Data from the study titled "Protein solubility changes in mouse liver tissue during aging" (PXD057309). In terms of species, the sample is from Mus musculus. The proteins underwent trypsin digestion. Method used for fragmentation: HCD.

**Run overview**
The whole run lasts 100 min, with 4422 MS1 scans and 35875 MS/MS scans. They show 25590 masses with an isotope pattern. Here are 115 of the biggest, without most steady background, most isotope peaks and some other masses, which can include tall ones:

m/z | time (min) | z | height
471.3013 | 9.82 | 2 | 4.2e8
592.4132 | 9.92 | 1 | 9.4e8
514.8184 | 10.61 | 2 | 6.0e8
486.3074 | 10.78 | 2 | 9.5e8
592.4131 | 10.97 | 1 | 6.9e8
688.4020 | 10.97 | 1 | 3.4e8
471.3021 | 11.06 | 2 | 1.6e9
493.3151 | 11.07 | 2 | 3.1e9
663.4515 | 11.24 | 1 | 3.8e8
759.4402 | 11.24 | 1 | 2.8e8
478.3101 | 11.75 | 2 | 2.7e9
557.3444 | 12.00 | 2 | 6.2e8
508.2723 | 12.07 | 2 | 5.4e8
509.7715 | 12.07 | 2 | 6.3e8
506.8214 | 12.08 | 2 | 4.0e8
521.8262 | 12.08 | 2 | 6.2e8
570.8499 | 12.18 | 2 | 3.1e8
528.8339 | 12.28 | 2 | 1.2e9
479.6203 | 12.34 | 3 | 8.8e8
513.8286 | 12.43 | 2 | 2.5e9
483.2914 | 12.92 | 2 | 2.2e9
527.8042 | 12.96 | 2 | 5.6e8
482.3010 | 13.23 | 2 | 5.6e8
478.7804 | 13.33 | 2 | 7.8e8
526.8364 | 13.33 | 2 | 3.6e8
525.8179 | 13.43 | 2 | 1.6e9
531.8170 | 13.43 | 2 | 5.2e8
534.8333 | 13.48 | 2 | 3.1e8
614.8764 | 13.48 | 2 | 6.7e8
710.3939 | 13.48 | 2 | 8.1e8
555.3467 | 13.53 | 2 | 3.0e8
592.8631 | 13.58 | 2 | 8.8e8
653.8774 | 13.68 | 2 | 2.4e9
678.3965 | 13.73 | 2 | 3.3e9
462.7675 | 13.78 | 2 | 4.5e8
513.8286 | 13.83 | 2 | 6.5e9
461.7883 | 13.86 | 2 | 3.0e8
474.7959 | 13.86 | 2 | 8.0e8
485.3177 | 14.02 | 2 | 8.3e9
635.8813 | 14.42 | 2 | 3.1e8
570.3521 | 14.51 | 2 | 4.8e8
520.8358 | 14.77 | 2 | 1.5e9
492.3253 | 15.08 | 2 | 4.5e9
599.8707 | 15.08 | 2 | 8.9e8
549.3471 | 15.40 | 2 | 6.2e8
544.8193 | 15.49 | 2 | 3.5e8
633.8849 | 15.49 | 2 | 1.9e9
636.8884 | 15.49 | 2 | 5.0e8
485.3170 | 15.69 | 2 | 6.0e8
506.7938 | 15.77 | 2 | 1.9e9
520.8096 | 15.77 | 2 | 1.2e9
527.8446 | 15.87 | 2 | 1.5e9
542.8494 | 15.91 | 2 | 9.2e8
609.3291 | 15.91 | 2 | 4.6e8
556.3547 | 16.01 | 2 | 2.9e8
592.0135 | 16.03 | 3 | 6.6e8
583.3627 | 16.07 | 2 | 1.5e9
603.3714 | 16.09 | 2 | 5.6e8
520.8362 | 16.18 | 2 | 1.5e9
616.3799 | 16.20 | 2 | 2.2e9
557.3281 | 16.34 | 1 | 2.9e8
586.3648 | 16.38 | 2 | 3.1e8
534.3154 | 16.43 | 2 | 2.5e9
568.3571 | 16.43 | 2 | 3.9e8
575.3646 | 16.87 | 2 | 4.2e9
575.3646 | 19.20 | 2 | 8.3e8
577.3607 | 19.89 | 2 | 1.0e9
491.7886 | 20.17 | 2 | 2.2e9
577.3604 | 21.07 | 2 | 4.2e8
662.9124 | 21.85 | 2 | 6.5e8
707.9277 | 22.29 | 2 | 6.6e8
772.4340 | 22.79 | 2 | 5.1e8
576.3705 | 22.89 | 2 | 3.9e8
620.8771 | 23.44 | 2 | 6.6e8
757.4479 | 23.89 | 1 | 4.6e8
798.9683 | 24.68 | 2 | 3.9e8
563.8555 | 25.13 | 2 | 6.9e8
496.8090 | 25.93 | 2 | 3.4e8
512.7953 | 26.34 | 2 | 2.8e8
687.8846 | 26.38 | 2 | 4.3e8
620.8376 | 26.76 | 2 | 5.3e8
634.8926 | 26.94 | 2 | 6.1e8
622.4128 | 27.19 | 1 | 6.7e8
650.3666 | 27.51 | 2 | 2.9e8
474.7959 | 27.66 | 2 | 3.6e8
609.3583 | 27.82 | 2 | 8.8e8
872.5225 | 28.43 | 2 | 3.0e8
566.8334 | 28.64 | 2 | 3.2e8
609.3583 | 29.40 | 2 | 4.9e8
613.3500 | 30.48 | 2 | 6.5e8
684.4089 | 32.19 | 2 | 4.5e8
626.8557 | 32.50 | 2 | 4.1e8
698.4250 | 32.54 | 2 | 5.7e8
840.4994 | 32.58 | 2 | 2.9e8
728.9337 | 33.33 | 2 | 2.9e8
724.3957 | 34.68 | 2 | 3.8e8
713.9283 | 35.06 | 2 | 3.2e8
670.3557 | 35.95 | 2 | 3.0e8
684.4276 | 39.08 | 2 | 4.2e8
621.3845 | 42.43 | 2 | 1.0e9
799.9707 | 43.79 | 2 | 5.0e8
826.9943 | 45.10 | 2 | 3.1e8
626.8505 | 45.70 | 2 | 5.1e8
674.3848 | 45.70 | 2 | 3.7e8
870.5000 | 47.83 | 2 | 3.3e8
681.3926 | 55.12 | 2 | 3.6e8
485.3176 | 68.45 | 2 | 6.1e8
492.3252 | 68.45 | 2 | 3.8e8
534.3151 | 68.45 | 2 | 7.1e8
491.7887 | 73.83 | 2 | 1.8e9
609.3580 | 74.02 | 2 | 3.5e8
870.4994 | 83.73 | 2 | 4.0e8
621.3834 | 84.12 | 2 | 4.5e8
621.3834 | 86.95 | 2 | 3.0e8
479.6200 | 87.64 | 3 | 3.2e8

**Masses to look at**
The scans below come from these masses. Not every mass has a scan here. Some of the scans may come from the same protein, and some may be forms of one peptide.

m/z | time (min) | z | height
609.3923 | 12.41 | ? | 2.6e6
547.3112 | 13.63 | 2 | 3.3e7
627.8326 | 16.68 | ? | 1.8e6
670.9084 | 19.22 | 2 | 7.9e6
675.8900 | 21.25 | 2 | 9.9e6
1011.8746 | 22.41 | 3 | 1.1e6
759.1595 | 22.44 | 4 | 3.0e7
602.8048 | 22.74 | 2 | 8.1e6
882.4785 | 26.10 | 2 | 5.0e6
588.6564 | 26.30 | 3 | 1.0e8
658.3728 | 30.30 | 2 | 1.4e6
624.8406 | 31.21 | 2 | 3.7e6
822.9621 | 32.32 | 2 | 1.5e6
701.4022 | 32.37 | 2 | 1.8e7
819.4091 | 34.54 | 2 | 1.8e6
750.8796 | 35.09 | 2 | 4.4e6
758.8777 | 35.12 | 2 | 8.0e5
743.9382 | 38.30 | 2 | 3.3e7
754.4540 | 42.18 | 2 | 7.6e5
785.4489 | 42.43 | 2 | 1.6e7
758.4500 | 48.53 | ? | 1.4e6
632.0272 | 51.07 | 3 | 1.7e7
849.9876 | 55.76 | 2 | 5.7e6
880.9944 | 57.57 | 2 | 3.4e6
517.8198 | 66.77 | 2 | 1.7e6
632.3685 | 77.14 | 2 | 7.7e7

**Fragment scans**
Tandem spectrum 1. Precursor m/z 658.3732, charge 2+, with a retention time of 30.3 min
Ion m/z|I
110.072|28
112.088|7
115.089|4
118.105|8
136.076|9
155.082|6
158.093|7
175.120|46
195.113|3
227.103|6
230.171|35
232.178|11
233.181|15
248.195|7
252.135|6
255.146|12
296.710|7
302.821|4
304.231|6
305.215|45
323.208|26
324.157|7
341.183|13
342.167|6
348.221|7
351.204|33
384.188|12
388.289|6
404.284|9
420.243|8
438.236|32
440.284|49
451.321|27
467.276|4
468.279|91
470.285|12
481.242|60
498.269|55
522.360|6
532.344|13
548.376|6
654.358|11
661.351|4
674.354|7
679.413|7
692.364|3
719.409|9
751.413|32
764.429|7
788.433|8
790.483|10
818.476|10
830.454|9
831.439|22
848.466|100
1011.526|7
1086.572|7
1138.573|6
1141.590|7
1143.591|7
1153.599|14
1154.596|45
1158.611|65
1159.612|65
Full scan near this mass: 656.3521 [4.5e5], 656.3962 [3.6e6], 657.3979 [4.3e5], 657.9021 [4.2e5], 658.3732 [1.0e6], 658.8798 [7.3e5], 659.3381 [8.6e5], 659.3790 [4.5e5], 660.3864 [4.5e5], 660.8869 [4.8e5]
Ion assignments:
- imm(R-NH3), 112.088
- imm(Y), 136.076
- int(PG), 155.082
- y1-NH3, 158.093
- y1, 175.120
- int(PP), 195.113
- int(PE), 227.103
- int(PPG), 252.135
- intact tag, 305.215
- int(PPE), 324.157
- int(PPGV), 351.204
- y3-NH3, 384.188
- a1, 440.284
- b1, 468.279
- y4-NH3, 481.242
- y4, 498.269
- y6, 654.358
- b4, 719.409
- y7, 751.413
- a5, 790.483
- b5, 818.476
- y8-H2O, 830.454
- y8-NH3, 831.439
- y8, 848.466
Best match: (tmtpro)-YPPGVPPER
Confidence: 99%
Source protein: Prostaglandin G/H synthase 1 (Ptgs1, P22437)

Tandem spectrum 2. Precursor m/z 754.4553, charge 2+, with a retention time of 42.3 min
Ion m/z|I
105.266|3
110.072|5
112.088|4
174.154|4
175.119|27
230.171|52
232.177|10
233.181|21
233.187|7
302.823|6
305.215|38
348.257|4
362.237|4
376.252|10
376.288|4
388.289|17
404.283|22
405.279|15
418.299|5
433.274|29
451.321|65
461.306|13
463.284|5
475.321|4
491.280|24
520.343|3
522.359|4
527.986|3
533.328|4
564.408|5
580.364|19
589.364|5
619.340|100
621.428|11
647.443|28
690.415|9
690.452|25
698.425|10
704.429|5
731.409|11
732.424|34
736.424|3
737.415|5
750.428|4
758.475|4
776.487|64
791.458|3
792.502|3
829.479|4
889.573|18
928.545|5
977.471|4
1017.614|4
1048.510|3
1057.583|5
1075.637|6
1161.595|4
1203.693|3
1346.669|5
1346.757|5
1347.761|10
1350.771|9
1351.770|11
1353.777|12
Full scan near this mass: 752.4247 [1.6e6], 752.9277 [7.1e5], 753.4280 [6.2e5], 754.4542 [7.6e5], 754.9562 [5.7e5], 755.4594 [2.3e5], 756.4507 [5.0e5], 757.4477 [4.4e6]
Ion assignments:
- intact tag, 305.215
- a1, 405.279
- b1, 433.274
- y1, 451.321
- y2, 580.364
- b3, 619.340
- a4, 704.429
- b4, 732.424
- y4-H2O, 758.475
- y4, 776.487
- b5, 829.479
- y5, 889.573
- b6, 928.545
- b7, 1057.583
- y7, 1075.637
Best match: (tmtpro)-QADLPVEK(tmtpro)
Confidence: 99%
Source protein: Intracellular hyaluronan-binding protein 4 (Habp4, Q9JKS5)

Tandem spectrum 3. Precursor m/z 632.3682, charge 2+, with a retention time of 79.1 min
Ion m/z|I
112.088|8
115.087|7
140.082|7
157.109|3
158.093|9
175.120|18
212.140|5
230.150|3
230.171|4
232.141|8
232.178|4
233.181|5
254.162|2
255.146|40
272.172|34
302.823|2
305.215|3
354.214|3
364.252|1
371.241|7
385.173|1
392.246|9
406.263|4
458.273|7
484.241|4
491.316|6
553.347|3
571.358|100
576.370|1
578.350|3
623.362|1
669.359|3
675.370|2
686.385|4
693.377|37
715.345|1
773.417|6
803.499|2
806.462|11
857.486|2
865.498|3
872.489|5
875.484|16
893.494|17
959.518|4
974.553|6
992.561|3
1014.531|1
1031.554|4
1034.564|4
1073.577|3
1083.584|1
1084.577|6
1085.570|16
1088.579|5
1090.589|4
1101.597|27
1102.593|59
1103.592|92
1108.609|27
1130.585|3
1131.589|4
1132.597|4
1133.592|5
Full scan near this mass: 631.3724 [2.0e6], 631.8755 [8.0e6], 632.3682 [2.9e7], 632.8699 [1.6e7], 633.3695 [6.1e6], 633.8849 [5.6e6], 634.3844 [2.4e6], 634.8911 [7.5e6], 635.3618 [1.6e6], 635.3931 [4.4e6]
Ion assignments:
- imm(R-NH3), 112.088
- y1-H2O, 157.109
- y1-NH3, 158.093
- y1, 175.120
- y2-H2O, 254.162
- y2-NH3, 255.146
- y2, 272.172
- intact tag, 305.215
- y3-NH3, 354.214
- a1, 364.252
- y3, 371.241
- b1, 392.246
- y4, 458.273
- b2, 491.316
- y5-H2O, 553.347
- y5, 571.358
- b3, 578.350
- prec-H2O++, 623.362
- y6-NH3, 669.359
- b4-H2O, 675.370
- y6, 686.385
- b4, 693.377
- y7, 773.417
- b5, 806.462
- a6, 865.498
- y8, 872.489
- b6-H2O, 875.484
- b6, 893.494
- b7-H2O, 974.553
- b7, 992.561
Best match: (tmtpro)-SVSDLSVPR
Confidence: 99%
Source protein: Mitochondrial carnitine/acylcarnitine carrier protein (Slc25a20, Q9Z2Z6)

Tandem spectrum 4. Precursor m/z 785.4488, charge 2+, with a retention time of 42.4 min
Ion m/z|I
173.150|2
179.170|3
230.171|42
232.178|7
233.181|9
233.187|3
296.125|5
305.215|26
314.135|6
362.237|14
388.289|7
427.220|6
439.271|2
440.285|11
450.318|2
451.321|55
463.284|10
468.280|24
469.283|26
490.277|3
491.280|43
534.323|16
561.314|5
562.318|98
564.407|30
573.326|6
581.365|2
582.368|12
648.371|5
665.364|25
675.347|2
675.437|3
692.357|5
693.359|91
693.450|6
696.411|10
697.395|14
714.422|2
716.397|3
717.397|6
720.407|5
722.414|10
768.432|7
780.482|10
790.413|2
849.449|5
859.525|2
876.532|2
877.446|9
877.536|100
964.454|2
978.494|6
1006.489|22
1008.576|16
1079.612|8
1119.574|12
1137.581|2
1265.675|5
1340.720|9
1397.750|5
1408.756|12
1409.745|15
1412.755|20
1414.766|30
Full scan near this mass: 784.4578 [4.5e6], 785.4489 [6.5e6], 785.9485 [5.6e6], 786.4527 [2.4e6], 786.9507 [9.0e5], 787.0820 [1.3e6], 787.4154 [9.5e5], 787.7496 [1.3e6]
Ion assignments:
- int(PSE-H2O), 296.125
- intact tag, 305.215
- int(PSE), 314.135
- b1, 362.237
- int(PSEL), 427.220
- y5++, 439.271
- y1, 451.321
- a2, 463.284
- b2, 491.280
- a3, 534.323
- b3, 562.318
- y2, 564.407
- a4, 665.364
- b4-H2O, 675.347
- y3-H2O, 675.437
- b4, 693.359
- y3, 693.450
- y4, 780.482
- b5, 790.413
- a6, 849.449
- y5-H2O, 859.525
- b6, 877.446
- y5, 877.536
- a7, 978.494
- b7, 1006.489
- y6, 1008.576
- y7, 1079.612
- b8, 1119.574
Best match: (tmtpro)-GEAMPSELK(tmtpro)
Confidence: 99%
Source protein: Glyoxylate reductase/hydroxypyruvate reductase (Grhpr, Q91Z53)

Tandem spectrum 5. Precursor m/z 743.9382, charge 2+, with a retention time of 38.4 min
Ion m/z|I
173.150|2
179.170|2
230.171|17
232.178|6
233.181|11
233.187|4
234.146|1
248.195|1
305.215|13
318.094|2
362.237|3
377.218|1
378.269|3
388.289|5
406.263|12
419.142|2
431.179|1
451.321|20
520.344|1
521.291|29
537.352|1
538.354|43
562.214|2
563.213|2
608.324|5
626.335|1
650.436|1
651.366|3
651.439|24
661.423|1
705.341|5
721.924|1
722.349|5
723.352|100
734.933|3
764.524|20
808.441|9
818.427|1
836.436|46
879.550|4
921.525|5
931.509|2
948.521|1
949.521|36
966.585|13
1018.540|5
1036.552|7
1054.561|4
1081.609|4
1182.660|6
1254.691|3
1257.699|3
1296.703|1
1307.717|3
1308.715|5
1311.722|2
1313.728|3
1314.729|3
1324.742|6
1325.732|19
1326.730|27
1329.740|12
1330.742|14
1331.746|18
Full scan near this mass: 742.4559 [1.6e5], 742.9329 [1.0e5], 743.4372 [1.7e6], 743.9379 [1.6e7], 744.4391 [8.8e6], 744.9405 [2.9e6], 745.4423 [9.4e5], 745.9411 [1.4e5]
Ion assignments:
- intact tag, 305.215
- int(DSD), 318.094
- a1, 378.269
- b1, 406.263
- int(DSDI), 431.179
- y1, 451.321
- y2-H2O, 520.344
- b2, 521.291
- y2, 538.354
- b3, 608.324
- y3, 651.439
- b4-H2O, 705.341
- b4, 723.352
- prec-H2O++, 734.933
- y4, 764.524
- a5, 808.441
- b5-H2O, 818.427
- b5, 836.436
- y5, 879.550
- a6, 921.525
- b6-H2O, 931.509
- b6, 949.521
- y6, 966.585
- b7-H2O, 1018.540
- b7, 1036.552
- y7, 1081.609
Best match: (tmtpro)-TDSDIISK(tmtpro)
Confidence: 99%
Source protein: U2 small nuclear ribonucleoprotein B'' (Snrpb2, Q9CQI7)

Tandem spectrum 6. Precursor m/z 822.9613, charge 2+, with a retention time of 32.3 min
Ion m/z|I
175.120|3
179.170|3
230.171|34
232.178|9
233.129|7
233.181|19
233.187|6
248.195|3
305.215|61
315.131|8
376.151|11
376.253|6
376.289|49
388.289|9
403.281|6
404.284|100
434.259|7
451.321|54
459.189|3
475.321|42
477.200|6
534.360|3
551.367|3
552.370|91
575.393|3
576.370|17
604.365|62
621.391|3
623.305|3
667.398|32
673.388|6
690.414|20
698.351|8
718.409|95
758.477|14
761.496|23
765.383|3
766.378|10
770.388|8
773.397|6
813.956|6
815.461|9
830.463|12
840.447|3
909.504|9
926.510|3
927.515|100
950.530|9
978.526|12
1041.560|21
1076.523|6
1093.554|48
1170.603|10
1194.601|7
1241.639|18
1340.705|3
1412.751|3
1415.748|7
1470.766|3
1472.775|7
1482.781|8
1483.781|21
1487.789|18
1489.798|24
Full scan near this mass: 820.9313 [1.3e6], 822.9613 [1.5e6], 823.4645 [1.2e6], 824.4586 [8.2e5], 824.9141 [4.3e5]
Ion assignments:
- intact tag, 305.215
- int(AEN), 315.131
- int(PYD), 376.151
- a1, 376.289
- b1, 404.284
- y1, 451.321
- b2, 475.321
- int(PYDT), 477.200
- y2-H2O, 534.360
- y2, 552.370
- a3, 576.370
- b3, 604.365
- y3, 667.398
- a4, 690.414
- b4, 718.409
- prec-H2O++, 813.956
- b5, 815.461
- y4, 830.463
- y5-H2O, 909.504
- y5, 927.515
- a6, 950.530
- b6, 978.526
- y6, 1041.560
- b7-NH3, 1076.523
- b7, 1093.554
- y7, 1170.603
- b8, 1194.601
- y8, 1241.639
Best match: (tmtpro)-VAENPYDTK(tmtpro)
Confidence: 99%
Source protein: DNA excision repair protein ERCC-5 (Ercc5, P35689)

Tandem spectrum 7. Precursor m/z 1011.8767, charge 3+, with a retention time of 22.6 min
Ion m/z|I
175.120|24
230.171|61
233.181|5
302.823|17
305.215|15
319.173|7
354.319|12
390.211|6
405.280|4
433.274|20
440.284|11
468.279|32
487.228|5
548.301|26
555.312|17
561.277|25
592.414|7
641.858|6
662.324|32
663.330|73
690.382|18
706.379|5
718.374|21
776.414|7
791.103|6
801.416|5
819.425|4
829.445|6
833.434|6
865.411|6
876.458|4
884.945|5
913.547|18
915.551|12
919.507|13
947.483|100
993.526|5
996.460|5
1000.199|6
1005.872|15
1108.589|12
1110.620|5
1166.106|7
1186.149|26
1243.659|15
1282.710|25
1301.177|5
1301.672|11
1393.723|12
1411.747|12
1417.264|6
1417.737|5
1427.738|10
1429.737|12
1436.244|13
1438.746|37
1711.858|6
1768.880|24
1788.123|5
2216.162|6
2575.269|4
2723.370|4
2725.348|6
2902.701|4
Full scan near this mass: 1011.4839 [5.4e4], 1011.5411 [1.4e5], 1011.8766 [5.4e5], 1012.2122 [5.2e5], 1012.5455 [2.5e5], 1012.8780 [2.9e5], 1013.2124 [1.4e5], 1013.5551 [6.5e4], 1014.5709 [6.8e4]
Ion assignments:
- y1, 175.120
- intact tag, 305.215
- y3, 319.173
- y4, 390.211
- a1, 405.280
- b1, 433.274
- y5-NH3, 487.228
- b2, 548.301
- y6, 561.277
- y10++, 641.858
- y7, 662.324
- b3, 663.330
- y11++, 706.379
- b4, 776.414
- y18+++, 791.103
- y19+++, 829.445
- b5, 833.434
- b11++, 876.458
- y15++, 884.945
- prec-H2O+++, 1005.872
- y18++, 1186.149
- y19++, 1243.659
- y10, 1282.710
- y20++, 1301.177
- y20++ isotope, 1301.672
- y11, 1411.747
- y14, 1711.858
- y15, 1768.880
Best match: (tmtpro)-QDDLGK(tmtpro)GGNEESTK(tmtpro)TGNAGSR
Confidence: 99%
Source protein: Superoxide dismutase [Cu-Zn] (Sod1, P08228)

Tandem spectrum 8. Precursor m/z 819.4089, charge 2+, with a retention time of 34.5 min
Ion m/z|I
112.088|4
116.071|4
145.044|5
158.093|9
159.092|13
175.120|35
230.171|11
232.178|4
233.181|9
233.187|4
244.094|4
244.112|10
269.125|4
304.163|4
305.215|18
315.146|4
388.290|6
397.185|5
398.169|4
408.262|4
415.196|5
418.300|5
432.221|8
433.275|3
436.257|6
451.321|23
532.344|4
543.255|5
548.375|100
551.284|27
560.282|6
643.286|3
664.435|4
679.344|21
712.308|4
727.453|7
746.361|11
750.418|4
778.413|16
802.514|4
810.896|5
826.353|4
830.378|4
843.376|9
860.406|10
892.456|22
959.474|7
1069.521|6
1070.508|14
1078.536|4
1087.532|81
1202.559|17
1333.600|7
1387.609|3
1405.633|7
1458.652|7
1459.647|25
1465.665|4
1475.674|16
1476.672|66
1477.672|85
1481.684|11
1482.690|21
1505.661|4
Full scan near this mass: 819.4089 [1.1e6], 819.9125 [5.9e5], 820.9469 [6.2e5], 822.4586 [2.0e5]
Ion assignments:
- imm(R-NH3), 112.088
- y1-NH3, 158.093
- imm(W), 159.092
- y1, 175.120
- y2, 304.163
- intact tag, 305.215
- a1, 408.262
- y3-NH3, 415.196
- y3, 432.221
- b1, 436.257
- y4-NH3, 543.255
- b2, 551.284
- y4, 560.282
- b3, 679.344
- y5, 746.361
- a4, 750.418
- b4, 778.413
- prec-NH3++, 810.896
- y6-NH3, 843.376
- y6, 860.406
- b5, 892.456
- y7, 959.474
- y8-H2O, 1069.521
- y8-NH3, 1070.508
- b6, 1078.536
- y8, 1087.532
- y9, 1202.559
Best match: (tmtpro)-MDQVNWQQER
Confidence: 99%
Source protein: HBS1-like protein (Hbs1l, Q69ZS7)

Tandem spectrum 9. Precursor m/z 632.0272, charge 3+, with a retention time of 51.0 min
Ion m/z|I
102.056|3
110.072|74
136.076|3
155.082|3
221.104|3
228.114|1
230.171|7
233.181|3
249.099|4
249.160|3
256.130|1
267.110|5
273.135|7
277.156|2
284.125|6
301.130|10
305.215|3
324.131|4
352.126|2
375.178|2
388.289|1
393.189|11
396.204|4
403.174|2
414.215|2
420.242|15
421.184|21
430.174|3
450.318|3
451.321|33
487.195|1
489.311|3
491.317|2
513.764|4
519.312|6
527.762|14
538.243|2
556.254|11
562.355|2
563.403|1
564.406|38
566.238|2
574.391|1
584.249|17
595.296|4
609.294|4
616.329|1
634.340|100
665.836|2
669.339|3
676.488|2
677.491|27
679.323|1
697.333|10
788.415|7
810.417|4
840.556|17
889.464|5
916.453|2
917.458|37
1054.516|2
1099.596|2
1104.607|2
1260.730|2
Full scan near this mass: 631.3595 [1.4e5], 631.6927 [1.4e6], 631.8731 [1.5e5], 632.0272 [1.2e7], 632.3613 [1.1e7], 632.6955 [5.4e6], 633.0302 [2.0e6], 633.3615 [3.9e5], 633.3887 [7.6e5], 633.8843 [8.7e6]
Ion assignments:
- imm(E), 102.056
- imm(H), 110.072
- imm(Y), 136.076
- int(PG), 155.082
- int(EH-H2O), 249.099
- int(YI-CO), 249.160
- int(EH), 267.110
- int(HY-CO), 273.135
- int(YI), 277.156
- int(PGE), 284.125
- int(HY), 301.130
- intact tag, 305.215
- int(GEH), 324.131
- int(HYI), 414.215
- b1, 420.242
- int(PGEH), 421.184
- int(EHY), 430.174
- y1, 451.321
- int(GEHY), 487.195
- y5++, 489.311
- a2, 491.317
- b2, 519.312
- b7++, 527.762
- y2, 564.406
- int(PGEHY), 584.249
- b8++, 609.294
- b3-H2O, 616.329
- b3, 634.340
- b9++, 665.836
- y3, 677.491
- int(PGEHYI), 697.333
- b5, 788.415
- y4, 840.556
- a6, 889.464
- b6, 917.458
- b7, 1054.516
- y8, 1260.730
Best match: (tmtpro)-DVDPGEHYIIK(tmtpro)
Confidence: 99%
Source protein: Arginase-1 (Arg1, Q61176)

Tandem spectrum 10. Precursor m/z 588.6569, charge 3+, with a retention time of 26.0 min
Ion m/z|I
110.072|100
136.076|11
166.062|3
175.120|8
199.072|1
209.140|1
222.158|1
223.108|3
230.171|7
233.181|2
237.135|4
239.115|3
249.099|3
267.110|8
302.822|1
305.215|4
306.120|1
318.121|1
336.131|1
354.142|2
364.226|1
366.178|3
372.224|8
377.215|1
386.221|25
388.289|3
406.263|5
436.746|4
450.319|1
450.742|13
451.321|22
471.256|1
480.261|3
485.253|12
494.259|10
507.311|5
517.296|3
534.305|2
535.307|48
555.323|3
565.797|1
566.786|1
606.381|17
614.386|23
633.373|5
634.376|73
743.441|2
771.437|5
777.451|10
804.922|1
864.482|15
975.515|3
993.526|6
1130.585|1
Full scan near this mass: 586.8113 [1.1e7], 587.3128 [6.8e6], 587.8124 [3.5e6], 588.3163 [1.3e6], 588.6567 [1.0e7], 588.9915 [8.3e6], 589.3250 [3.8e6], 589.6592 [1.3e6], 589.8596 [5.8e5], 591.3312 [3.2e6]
Ion assignments:
- imm(H), 110.072
- imm(Y), 136.076
- int(VH-CO), 209.140
- int(VH), 237.135
- int(HE-CO), 239.115
- int(HE-H2O), 249.099
- int(HE), 267.110
- intact tag, 305.215
- int(HES-H2O), 336.131
- int(HES), 354.142
- int(EVH), 366.178
- b4-H2O++, 377.215
- b4++, 386.221
- b1, 406.263
- b5++, 450.742
- y1, 451.321
- b6-H2O++, 485.253
- b6++, 494.259
- a2, 507.311
- b2-H2O, 517.296
- b2, 535.307
- y6++, 565.797
- b7-H2O++, 566.786
- a3, 606.381
- y2, 614.386
- b3, 634.376
- a4, 743.441
- b4, 771.437
- y3, 777.451
- y4, 864.482
- y5-H2O, 975.515
- y5, 993.526
- y6, 1130.585
Best match: (tmtpro)-TEVHESYYK(tmtpro)
Confidence: 99%
Source protein: Peroxisomal acyl-coenzyme A oxidase 1 (Acox1, Q9R0H0)

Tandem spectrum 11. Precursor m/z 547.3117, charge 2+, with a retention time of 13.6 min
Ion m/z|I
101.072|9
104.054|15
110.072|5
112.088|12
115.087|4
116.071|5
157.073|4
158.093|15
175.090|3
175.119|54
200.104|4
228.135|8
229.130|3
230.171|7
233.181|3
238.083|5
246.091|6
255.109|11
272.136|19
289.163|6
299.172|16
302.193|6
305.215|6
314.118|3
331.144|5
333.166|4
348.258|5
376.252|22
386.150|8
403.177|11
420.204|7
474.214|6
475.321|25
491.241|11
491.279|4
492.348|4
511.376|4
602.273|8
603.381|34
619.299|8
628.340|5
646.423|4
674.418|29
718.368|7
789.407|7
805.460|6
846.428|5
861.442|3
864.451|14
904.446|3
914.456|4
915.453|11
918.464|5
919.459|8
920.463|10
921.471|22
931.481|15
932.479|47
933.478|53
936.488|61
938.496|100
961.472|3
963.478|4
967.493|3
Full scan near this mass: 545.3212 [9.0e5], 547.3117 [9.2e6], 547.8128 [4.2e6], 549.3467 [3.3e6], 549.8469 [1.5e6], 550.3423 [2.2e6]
Ion assignments:
- imm(Q), 101.072
- imm(M), 104.054
- imm(R-NH3), 112.088
- y1-NH3, 158.093
- y1, 175.119
- y2-NH3, 272.136
- y2, 289.163
- int(VQA), 299.172
- intact tag, 305.215
- int(QAM), 331.144
- a1, 348.258
- b1, 376.252
- y3-NH3, 403.177
- y3, 420.204
- y4-NH3, 474.214
- b2, 475.321
- y4, 491.241
- y5-NH3, 602.273
- b3, 603.381
- y5, 619.299
- a4, 646.423
- b4, 674.418
- y6, 718.368
- b5, 805.460
Best match: (tmtpro)-AVQAMNR
Confidence: 99%
Source protein: Guanylate kinase (Guk1, Q64520)

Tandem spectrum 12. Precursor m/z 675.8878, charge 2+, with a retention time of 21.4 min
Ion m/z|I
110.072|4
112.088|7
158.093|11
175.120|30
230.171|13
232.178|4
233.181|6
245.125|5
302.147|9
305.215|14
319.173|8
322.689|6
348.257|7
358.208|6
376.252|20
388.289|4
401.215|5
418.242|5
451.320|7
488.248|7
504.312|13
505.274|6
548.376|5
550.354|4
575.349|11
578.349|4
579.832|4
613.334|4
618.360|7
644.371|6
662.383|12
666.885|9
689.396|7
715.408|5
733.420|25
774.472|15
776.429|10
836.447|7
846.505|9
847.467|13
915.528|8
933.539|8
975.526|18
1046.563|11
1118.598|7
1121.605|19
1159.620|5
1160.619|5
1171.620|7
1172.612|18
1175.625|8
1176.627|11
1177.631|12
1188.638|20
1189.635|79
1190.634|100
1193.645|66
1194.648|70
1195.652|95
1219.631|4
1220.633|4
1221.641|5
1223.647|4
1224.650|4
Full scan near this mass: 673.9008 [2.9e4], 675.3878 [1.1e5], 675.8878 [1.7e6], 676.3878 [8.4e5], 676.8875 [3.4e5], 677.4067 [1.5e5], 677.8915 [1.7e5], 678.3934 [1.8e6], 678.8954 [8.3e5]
Ion assignments:
- imm(R-NH3), 112.088
- y1-NH3, 158.093
- y1, 175.120
- y2-NH3, 245.125
- y3-NH3, 302.147
- intact tag, 305.215
- y3, 319.173
- a1, 348.257
- b1, 376.252
- y4-NH3, 401.215
- y4, 418.242
- y5-NH3, 488.248
- b2, 504.312
- y5, 505.274
- b3, 575.349
- y6, 618.360
- b4-H2O, 644.371
- b4, 662.383
- prec-H2O++, 666.885
- y7, 689.396
- b5-H2O, 715.408
- b5, 733.420
- y8, 776.429
- b6, 846.505
- y9, 847.467
- b7-H2O, 915.528
- b7, 933.539
- y10, 975.526
Best match: (tmtpro)-AQASAISVGSR
Confidence: 99%
Source protein: Tubulin-folding cofactor B (Tbcb, Q9D1E6)

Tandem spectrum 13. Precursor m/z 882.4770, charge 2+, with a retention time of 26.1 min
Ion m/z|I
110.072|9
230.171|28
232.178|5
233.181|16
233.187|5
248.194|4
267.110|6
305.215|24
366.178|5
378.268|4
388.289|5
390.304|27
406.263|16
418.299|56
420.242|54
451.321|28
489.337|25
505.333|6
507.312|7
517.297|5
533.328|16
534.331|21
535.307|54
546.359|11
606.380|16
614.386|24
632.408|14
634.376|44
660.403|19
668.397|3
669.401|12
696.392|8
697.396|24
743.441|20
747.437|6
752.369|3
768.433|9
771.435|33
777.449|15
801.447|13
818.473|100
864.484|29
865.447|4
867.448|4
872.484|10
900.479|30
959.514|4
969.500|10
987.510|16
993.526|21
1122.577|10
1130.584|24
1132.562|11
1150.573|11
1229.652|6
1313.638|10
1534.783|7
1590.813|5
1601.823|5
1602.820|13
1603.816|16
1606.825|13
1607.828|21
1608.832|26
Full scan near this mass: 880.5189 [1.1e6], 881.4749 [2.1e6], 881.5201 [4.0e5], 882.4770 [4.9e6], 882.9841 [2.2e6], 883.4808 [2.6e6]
Same neutral mass as scan 10, at another charge and at about the same time. Recurring here: that scan's b3, b4, y1, y2, y3, y4, y5 and y6.
Ion assignments:
- imm(H), 110.072
- intact tag, 305.215
- int(EVH), 366.178
- a1, 378.268
- b1, 406.263
- y1, 451.321
- a2, 507.312
- b2-H2O, 517.297
- b2, 535.307
- a3, 606.380
- y2, 614.386
- b3, 634.376
- a4, 743.441
- b4, 771.435
- y3, 777.449
- y4, 864.484
- a5, 872.484
- b5, 900.479
- a6, 959.514
- b6-H2O, 969.500
- b6, 987.510
- y5, 993.526
- a7, 1122.577
- y6, 1130.584
- b7-H2O, 1132.562
- b7, 1150.573
- y7, 1229.652
- b8, 1313.638
Best match: (tmtpro)-TEVHESYYK(tmtpro)
Confidence: 99%
Source protein: Peroxisomal acyl-coenzyme A oxidase 1 (Acox1, Q9R0H0)

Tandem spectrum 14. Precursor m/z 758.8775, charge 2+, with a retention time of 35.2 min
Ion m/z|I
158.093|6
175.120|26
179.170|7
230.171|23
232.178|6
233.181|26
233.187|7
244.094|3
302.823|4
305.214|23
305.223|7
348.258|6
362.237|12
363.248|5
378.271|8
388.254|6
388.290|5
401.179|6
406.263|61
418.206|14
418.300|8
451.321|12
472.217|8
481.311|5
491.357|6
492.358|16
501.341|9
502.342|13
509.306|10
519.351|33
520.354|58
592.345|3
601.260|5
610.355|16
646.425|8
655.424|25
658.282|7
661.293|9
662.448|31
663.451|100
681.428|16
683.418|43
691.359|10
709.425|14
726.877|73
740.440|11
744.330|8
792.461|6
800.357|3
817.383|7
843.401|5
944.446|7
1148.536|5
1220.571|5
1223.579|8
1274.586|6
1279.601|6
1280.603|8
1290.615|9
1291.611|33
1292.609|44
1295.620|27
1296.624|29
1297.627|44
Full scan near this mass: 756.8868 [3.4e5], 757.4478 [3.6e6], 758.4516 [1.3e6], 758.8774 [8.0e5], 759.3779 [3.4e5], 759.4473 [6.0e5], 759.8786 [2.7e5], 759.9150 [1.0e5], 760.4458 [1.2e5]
Ion assignments:
- y1-NH3, 158.093
- y1, 175.120
- intact tag, 305.214
- b1, 362.237
- y3-NH3, 401.179
- y3, 418.206
- a2, 481.311
- b2, 509.306
- b3-H2O, 592.345
- b3, 610.355
- y5, 661.293
- a4, 681.428
- b4, 709.425
- prec-CH4SO++, 726.877
- y6-CH4SO, 744.330
- b5-CH4SO, 792.461
- y7-CH4SO, 843.401
- y8-CH4SO, 944.446
Best match: (tmtpro)-GFTVM(ox)NENER
Confidence: 90%
Source protein: Choline-phosphate cytidylyltransferase A (Pcyt1a, P49586)

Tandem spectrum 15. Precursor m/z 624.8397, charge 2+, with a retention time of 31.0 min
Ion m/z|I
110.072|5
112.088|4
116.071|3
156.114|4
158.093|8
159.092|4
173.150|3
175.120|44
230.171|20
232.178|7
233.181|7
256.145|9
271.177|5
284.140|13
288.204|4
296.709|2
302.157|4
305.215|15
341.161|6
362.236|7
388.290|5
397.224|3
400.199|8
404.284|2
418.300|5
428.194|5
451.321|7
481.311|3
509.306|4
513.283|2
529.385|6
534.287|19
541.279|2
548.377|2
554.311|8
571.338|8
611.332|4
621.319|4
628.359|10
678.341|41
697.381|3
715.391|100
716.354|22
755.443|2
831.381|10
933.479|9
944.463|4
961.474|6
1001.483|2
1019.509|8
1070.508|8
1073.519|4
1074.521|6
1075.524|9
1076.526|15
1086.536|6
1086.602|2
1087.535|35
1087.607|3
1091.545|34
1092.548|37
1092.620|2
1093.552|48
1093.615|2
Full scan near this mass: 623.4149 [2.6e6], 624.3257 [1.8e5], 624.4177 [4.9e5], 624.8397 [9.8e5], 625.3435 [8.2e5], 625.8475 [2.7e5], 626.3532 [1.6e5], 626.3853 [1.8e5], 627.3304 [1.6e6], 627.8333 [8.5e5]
Ion assignments:
- imm(R-NH3), 112.088
- y1-NH3, 158.093
- imm(W), 159.092
- y1, 175.120
- y2-NH3, 271.177
- y2, 288.204
- intact tag, 305.215
- int(GPW), 341.161
- b1, 362.236
- int(PWI), 397.224
- int(SGPW), 428.194
- b3, 534.287
- y4-NH3, 554.311
- y4, 571.338
- y5-NH3, 611.332
- b4, 621.319
- y5, 628.359
- b5, 678.341
- y6-H2O, 697.381
- y6, 715.391
- a7, 933.479
- b7, 961.474
Best match: (tmtpro)-GGDSGPWIR
Confidence: 99%
Source protein: Acyl-CoA dehydrogenase family member 10 (Acad10, Q8K370)

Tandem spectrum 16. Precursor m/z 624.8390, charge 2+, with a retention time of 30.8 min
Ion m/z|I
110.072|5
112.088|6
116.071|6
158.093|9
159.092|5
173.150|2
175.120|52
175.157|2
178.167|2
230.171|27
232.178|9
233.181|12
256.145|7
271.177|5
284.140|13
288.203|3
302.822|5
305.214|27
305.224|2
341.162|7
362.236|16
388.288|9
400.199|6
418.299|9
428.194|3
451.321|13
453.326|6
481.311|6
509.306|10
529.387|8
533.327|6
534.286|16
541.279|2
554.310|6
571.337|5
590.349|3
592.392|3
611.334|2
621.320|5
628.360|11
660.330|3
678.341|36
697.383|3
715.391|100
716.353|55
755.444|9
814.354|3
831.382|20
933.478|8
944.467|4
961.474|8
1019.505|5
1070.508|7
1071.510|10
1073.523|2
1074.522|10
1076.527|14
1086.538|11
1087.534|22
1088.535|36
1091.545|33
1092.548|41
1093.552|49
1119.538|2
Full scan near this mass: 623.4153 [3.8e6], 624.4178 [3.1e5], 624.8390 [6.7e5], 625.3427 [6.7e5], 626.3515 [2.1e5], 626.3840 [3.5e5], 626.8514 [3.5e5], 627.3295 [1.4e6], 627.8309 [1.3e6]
Same precursor as scan 15 and at about the same time. Shared peaks include that scan's b4, b5, b7, y1, y2, y4, y5 and y6.
Ion assignments:
- imm(R-NH3), 112.088
- y1-NH3, 158.093
- imm(W), 159.092
- y1, 175.120
- y2-NH3, 271.177
- y2, 288.203
- intact tag, 305.214
- int(GPW), 341.162
- b1, 362.236
- int(SGPW), 428.194
- b3, 534.286
- y4-NH3, 554.310
- y4, 571.337
- y5-NH3, 611.334
- b4, 621.320
- y5, 628.360
- b5-H2O, 660.330
- b5, 678.341
- y6-H2O, 697.383
- y6, 715.391
- a7, 933.478
- b7, 961.474
Best match: (tmtpro)-GGDSGPWIR
Confidence: 99%
Source protein: Acyl-CoA dehydrogenase family member 10 (Acad10, Q8K370)

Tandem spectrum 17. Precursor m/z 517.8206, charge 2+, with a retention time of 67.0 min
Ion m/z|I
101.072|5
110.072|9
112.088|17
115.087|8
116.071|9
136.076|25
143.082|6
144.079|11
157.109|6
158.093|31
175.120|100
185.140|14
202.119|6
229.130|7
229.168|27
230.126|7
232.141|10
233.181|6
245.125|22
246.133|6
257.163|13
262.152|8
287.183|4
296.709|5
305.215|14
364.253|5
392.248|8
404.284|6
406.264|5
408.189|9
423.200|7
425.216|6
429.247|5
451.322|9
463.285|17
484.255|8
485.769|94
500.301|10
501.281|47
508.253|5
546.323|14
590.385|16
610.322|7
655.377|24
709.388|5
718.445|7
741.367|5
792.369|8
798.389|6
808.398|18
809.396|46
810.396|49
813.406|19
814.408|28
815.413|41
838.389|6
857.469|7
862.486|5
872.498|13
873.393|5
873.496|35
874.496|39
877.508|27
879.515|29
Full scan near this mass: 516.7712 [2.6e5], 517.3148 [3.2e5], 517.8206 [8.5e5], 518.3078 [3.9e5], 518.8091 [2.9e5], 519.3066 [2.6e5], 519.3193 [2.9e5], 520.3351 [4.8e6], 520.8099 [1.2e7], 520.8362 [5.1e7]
Ion assignments:
- imm(Q), 101.072
- imm(R-NH3), 112.088
- y1-H2O, 157.109
- y1-NH3, 158.093
- y1, 175.120
- y2-NH3, 229.130
- intact tag, 305.215
- b1, 406.264
- b3, 590.385
- b4, 718.445
Best match: (tmtpro)-TLAQAAR
Confidence: 90%
Source protein: Talin-2 (Tln2, Q71LX4)

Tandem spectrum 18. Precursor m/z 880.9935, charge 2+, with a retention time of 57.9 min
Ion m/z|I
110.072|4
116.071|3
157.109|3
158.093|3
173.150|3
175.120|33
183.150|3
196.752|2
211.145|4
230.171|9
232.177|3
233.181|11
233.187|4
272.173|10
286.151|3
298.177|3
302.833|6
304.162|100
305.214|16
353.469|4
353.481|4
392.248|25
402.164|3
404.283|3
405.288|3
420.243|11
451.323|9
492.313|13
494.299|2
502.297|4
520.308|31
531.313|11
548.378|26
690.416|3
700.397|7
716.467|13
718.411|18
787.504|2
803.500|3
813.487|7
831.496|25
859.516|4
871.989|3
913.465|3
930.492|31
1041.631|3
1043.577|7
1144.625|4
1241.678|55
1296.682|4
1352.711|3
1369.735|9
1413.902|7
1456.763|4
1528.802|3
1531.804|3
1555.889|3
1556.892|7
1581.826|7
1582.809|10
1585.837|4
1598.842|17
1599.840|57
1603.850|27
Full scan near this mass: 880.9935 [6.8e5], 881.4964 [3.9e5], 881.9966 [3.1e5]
Ion assignments:
- y1-H2O, 157.109
- y1-NH3, 158.093
- y1, 175.120
- int(LP-CO), 183.150
- int(LP), 211.145
- y2-H2O, 286.151
- int(PIS), 298.177
- y2, 304.162
- intact tag, 305.214
- b1, 392.248
- y3-NH3, 402.164
- a2, 492.313
- b2-H2O, 502.297
- b2, 520.308
- a4, 690.416
- b4-H2O, 700.397
- b4, 718.411
- a5, 803.500
- b5-H2O, 813.487
- b5, 831.496
- prec-H2O++, 871.989
- y8-NH3, 913.465
- y8, 930.492
- b7, 1041.631
- y9, 1043.577
- y10, 1144.625
- y11, 1241.678
- y12-NH3, 1352.711
- y12, 1369.735
Best match: (tmtpro)-SQPTLPISTIDER
Confidence: 99%
Source protein: Lymphocyte-specific protein 1 (Lsp1, P19973)

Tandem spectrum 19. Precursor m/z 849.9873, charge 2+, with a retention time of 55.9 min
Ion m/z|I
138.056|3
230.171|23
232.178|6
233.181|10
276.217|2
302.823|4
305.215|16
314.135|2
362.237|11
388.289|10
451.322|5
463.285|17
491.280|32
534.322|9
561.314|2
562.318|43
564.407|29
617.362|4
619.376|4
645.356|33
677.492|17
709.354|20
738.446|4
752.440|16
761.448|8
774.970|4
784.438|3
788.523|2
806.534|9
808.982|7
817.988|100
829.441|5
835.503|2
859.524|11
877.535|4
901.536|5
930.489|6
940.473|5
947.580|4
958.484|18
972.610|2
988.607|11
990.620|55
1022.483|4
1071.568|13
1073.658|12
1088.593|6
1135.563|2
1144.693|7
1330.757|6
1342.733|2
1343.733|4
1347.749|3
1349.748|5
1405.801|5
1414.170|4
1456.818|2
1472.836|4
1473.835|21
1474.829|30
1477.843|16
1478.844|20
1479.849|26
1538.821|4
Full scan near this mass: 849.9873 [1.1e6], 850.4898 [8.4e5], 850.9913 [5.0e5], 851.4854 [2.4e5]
Compared with scan 4, the neutral mass is about 129.08 Da heavier. Shared peaks include that scan's b1, b2 and b3. Moved by the same mass: scan 4's b7 to 1135.563 (b8 here).
Ion assignments:
- intact tag, 305.215
- int(PSE), 314.135
- b1, 362.237
- a2, 463.285
- b2, 491.280
- a3, 534.322
- b3, 562.318
- y2, 564.407
- b4-CH4SO, 645.356
- y3, 677.492
- b4, 709.354
- b9++, 784.438
- y4-H2O, 788.523
- y4, 806.534
- prec-CH4SO++, 817.988
- b6-CH4SO, 829.441
- int(PSELK(tmtpro)), 859.524
- b7-CH4SO, 958.484
- y6-H2O, 972.610
- y6, 990.620
- b7, 1022.483
- b8-CH4SO, 1071.568
- y7-CH4SO, 1073.658
- b8, 1135.563
- y8-CH4SO, 1144.693
Best match: (tmtpro)-GEAM(ox)PSELK(tmtpro)L
Confidence: 99%
Source protein: Glyoxylate reductase/hydroxypyruvate reductase (Grhpr, Q91Z53)

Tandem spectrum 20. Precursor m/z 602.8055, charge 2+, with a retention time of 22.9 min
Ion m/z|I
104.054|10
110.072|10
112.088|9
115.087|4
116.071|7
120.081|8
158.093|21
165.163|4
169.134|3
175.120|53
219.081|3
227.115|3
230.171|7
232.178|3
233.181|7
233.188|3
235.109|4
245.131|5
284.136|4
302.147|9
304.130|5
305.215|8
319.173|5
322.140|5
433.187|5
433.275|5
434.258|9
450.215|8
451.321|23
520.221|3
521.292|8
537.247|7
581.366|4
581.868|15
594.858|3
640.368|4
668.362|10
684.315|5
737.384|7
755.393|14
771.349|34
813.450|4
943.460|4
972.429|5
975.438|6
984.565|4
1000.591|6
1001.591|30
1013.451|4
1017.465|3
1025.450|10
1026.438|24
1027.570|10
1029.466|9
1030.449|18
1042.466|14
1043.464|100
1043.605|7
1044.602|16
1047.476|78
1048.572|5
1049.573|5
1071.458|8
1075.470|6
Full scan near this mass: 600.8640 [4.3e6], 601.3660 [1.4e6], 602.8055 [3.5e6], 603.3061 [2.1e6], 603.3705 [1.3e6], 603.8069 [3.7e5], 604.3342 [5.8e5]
Ion assignments:
- imm(M), 104.054
- imm(R-NH3), 112.088
- imm(F), 120.081
- y1-NH3, 158.093
- y1, 175.120
- y3-NH3, 302.147
- int(SFS-H2O), 304.130
- intact tag, 305.215
- y3, 319.173
- int(SFS), 322.140
- y4-NH3, 433.187
- b1, 434.258
- y4, 450.215
- y5-NH3, 520.221
- b2, 521.292
- y5, 537.247
- a3, 640.368
- b3, 668.362
- y6, 684.315
- b4-H2O, 737.384
- b4, 755.393
- y7, 771.349
- b6, 943.460
Best match: (tmtpro)-ESFSMGSR
Confidence: 99%
Source protein: Seminal vesicle secretory protein 4 (Svs4, P18419)

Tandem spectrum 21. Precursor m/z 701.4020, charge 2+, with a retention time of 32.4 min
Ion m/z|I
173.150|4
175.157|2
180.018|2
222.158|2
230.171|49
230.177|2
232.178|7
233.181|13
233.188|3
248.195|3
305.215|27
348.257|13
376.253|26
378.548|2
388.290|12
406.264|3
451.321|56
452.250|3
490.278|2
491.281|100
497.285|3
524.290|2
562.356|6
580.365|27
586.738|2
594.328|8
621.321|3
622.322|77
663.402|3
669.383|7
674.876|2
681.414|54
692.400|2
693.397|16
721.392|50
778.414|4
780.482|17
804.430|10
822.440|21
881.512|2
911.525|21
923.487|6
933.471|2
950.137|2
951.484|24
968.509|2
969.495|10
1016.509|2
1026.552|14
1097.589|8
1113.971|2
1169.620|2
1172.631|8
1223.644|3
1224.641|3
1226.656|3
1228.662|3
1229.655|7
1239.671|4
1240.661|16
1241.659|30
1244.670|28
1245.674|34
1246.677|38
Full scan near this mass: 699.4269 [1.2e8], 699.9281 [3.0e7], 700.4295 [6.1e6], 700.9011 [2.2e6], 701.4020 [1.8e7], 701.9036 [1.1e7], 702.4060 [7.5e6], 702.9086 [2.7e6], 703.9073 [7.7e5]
Ion assignments:
- intact tag, 305.215
- a1, 348.257
- b1, 376.253
- y1, 451.321
- b2, 491.281
- y2-H2O, 562.356
- y2, 580.365
- a3, 594.328
- b3, 622.322
- y3-H2O, 663.402
- y3, 681.414
- prec-H2O++, 692.400
- a4, 693.397
- b4, 721.392
- y4, 780.482
- b5-H2O, 804.430
- b5, 822.440
- y5, 911.525
- a6, 923.487
- b6-H2O, 933.471
- b6, 951.484
- y6, 1026.552
Best match: (tmtpro)-ADMVTEK(tmtpro)
Confidence: 99%
Source protein: Signal transducer and transcription activator 6 (Stat6, P52633)

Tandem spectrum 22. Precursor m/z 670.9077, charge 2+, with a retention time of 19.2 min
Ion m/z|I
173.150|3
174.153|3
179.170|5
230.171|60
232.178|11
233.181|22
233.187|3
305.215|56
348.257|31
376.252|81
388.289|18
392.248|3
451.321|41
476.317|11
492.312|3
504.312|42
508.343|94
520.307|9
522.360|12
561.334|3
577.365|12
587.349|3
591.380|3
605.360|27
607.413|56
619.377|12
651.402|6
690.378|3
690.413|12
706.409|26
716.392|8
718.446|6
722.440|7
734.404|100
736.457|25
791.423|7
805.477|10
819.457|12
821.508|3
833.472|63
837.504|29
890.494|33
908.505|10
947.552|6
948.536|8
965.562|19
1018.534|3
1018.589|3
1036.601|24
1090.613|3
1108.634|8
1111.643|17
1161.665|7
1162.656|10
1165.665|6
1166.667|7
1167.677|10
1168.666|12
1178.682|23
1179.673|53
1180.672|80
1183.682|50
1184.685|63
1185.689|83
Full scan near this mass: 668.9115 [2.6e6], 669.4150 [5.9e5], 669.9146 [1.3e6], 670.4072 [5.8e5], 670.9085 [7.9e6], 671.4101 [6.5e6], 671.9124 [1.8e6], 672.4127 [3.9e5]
Ion assignments:
- intact tag, 305.215
- a1, 348.257
- b1, 376.252
- y1, 451.321
- a2, 476.317
- b2, 504.312
- y2, 508.343
- a3, 577.365
- b3-H2O, 587.349
- b3, 605.360
- y3, 607.413
- a4, 706.409
- b4-H2O, 716.392
- y4-H2O, 718.446
- b4, 734.404
- y4, 736.457
- a5, 805.477
- b5, 833.472
- y5, 837.504
- b6, 890.494
- y6-H2O, 947.552
- y6-NH3, 948.536
- y6, 965.562
Best match: (tmtpro)-AQTEVGK(tmtpro)
Confidence: 99%
Source protein: Wolframin (Wfs1, P56695)
Likely co-fragmented peptide: (tmtpro)-SQVAEAK(tmtpro) [z=2] - b2 520.307, y2 522.360, b3 619.377, y3 651.402, b4 690.413, y4 722.440, b5 819.457, y5 821.508

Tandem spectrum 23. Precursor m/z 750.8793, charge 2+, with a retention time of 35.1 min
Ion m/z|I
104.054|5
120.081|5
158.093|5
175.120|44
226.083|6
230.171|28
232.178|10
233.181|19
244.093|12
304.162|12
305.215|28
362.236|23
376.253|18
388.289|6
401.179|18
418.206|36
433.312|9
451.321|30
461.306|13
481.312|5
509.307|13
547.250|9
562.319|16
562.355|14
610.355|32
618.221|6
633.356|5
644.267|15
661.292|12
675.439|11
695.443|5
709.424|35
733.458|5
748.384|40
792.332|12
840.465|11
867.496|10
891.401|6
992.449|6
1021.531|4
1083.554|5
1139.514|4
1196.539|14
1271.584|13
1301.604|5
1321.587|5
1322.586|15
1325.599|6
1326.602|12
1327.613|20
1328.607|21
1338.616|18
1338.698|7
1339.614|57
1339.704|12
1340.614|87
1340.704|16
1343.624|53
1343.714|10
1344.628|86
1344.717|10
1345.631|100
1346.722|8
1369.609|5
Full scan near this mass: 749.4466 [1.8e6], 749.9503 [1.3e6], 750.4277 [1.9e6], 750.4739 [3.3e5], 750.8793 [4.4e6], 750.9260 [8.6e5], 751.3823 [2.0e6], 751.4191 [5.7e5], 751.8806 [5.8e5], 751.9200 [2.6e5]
Against scan 14, the neutral mass is about 16.00 Da lighter. Shared peaks include that scan's b1, b2, b3, b4, y1, y3 and y5.
Ion assignments:
- imm(M), 104.054
- imm(F), 120.081
- y1-NH3, 158.093
- y1, 175.120
- y2, 304.162
- intact tag, 305.215
- b1, 362.236
- y3-NH3, 401.179
- y3, 418.206
- a2, 481.312
- b2, 509.307
- y4, 547.250
- b3, 610.355
- y5-NH3, 644.267
- y5, 661.292
- b4, 709.424
- y6, 792.332
- b5, 840.465
- y7, 891.401
- y8, 992.449
- b7, 1083.554
- y9, 1139.514
Best match: (tmtpro)-GFTVMNENER
Confidence: 99%
Source protein: Choline-phosphate cytidylyltransferase A (Pcyt1a, P49586)
Likely co-fragmented peptide: (tmtpro)-AGEADGPFK(tmtpro) [z=2] - y1 451.321, b3 562.319, b4 633.356, y3 695.443, b5 748.384, y5 867.496

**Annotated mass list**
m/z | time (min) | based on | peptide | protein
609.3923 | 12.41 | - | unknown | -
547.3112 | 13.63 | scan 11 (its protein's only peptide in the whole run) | (tmtpro)-AVQAMNR | Guk1 (rests on one peptide)
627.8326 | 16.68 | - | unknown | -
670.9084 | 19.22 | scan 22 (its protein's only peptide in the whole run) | (tmtpro)-AQTEVGK(tmtpro) | Wfs1 (rests on one peptide)
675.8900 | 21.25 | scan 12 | (tmtpro)-AQASAISVGSR | Tbcb
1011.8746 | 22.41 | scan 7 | (tmtpro)-QDDLGK(tmtpro)GGNEESTK(tmtpro)TGNAGSR | Sod1
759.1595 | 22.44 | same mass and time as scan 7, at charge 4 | (tmtpro)-QDDLGK(tmtpro)GGNEESTK(tmtpro)TGNAGSR | Sod1
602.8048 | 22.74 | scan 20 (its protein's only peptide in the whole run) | (tmtpro)-ESFSMGSR | Svs4 (rests on one peptide)
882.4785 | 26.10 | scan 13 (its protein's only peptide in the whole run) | (tmtpro)-TEVHESYYK(tmtpro) | Acox1 (rests on one peptide)
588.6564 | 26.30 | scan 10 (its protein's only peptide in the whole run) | (tmtpro)-TEVHESYYK(tmtpro) | Acox1 (rests on one peptide)
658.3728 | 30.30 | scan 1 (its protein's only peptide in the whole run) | (tmtpro)-YPPGVPPER | Ptgs1 (rests on one peptide)
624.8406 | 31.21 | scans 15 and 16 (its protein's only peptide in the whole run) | (tmtpro)-GGDSGPWIR | Acad10 (rests on one peptide)
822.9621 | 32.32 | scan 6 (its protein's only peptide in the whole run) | (tmtpro)-VAENPYDTK(tmtpro) | Ercc5 (rests on one peptide)
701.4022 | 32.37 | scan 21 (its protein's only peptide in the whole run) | (tmtpro)-ADMVTEK(tmtpro) | Stat6 (rests on one peptide)
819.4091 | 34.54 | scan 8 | (tmtpro)-MDQVNWQQER | Hbs1l
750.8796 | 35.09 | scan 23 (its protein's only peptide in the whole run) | (tmtpro)-GFTVMNENER | Pcyt1a (rests on one peptide)
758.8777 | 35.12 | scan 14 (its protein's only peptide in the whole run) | (tmtpro)-GFTVM(ox)NENER | Pcyt1a (rests on one peptide)
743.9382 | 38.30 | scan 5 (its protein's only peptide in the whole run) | (tmtpro)-TDSDIISK(tmtpro) | Snrpb2 (rests on one peptide)
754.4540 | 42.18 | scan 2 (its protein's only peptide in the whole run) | (tmtpro)-QADLPVEK(tmtpro) | Habp4 (rests on one peptide)
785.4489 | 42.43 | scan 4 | (tmtpro)-GEAMPSELK(tmtpro) | Grhpr
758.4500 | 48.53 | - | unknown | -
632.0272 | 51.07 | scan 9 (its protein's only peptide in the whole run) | (tmtpro)-DVDPGEHYIIK(tmtpro) | Arg1 (rests on one peptide)
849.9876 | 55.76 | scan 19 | (tmtpro)-GEAM(ox)PSELK(tmtpro)L | Grhpr
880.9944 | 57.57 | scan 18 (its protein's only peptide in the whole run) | (tmtpro)-SQPTLPISTIDER | Lsp1 (rests on one peptide)
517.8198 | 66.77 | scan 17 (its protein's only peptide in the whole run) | (tmtpro)-TLAQAAR | Tln2 (rests on one peptide)
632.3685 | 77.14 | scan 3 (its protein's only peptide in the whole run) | (tmtpro)-SVSDLSVPR | Slc25a20 (rests on one peptide)

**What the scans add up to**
- Scans 4 and 19: 2 peptides of Glyoxylate reductase/hydroxypyruvate reductase (Grhpr, Q91Z53). These scans cover residues 319-328 of its 328 residues.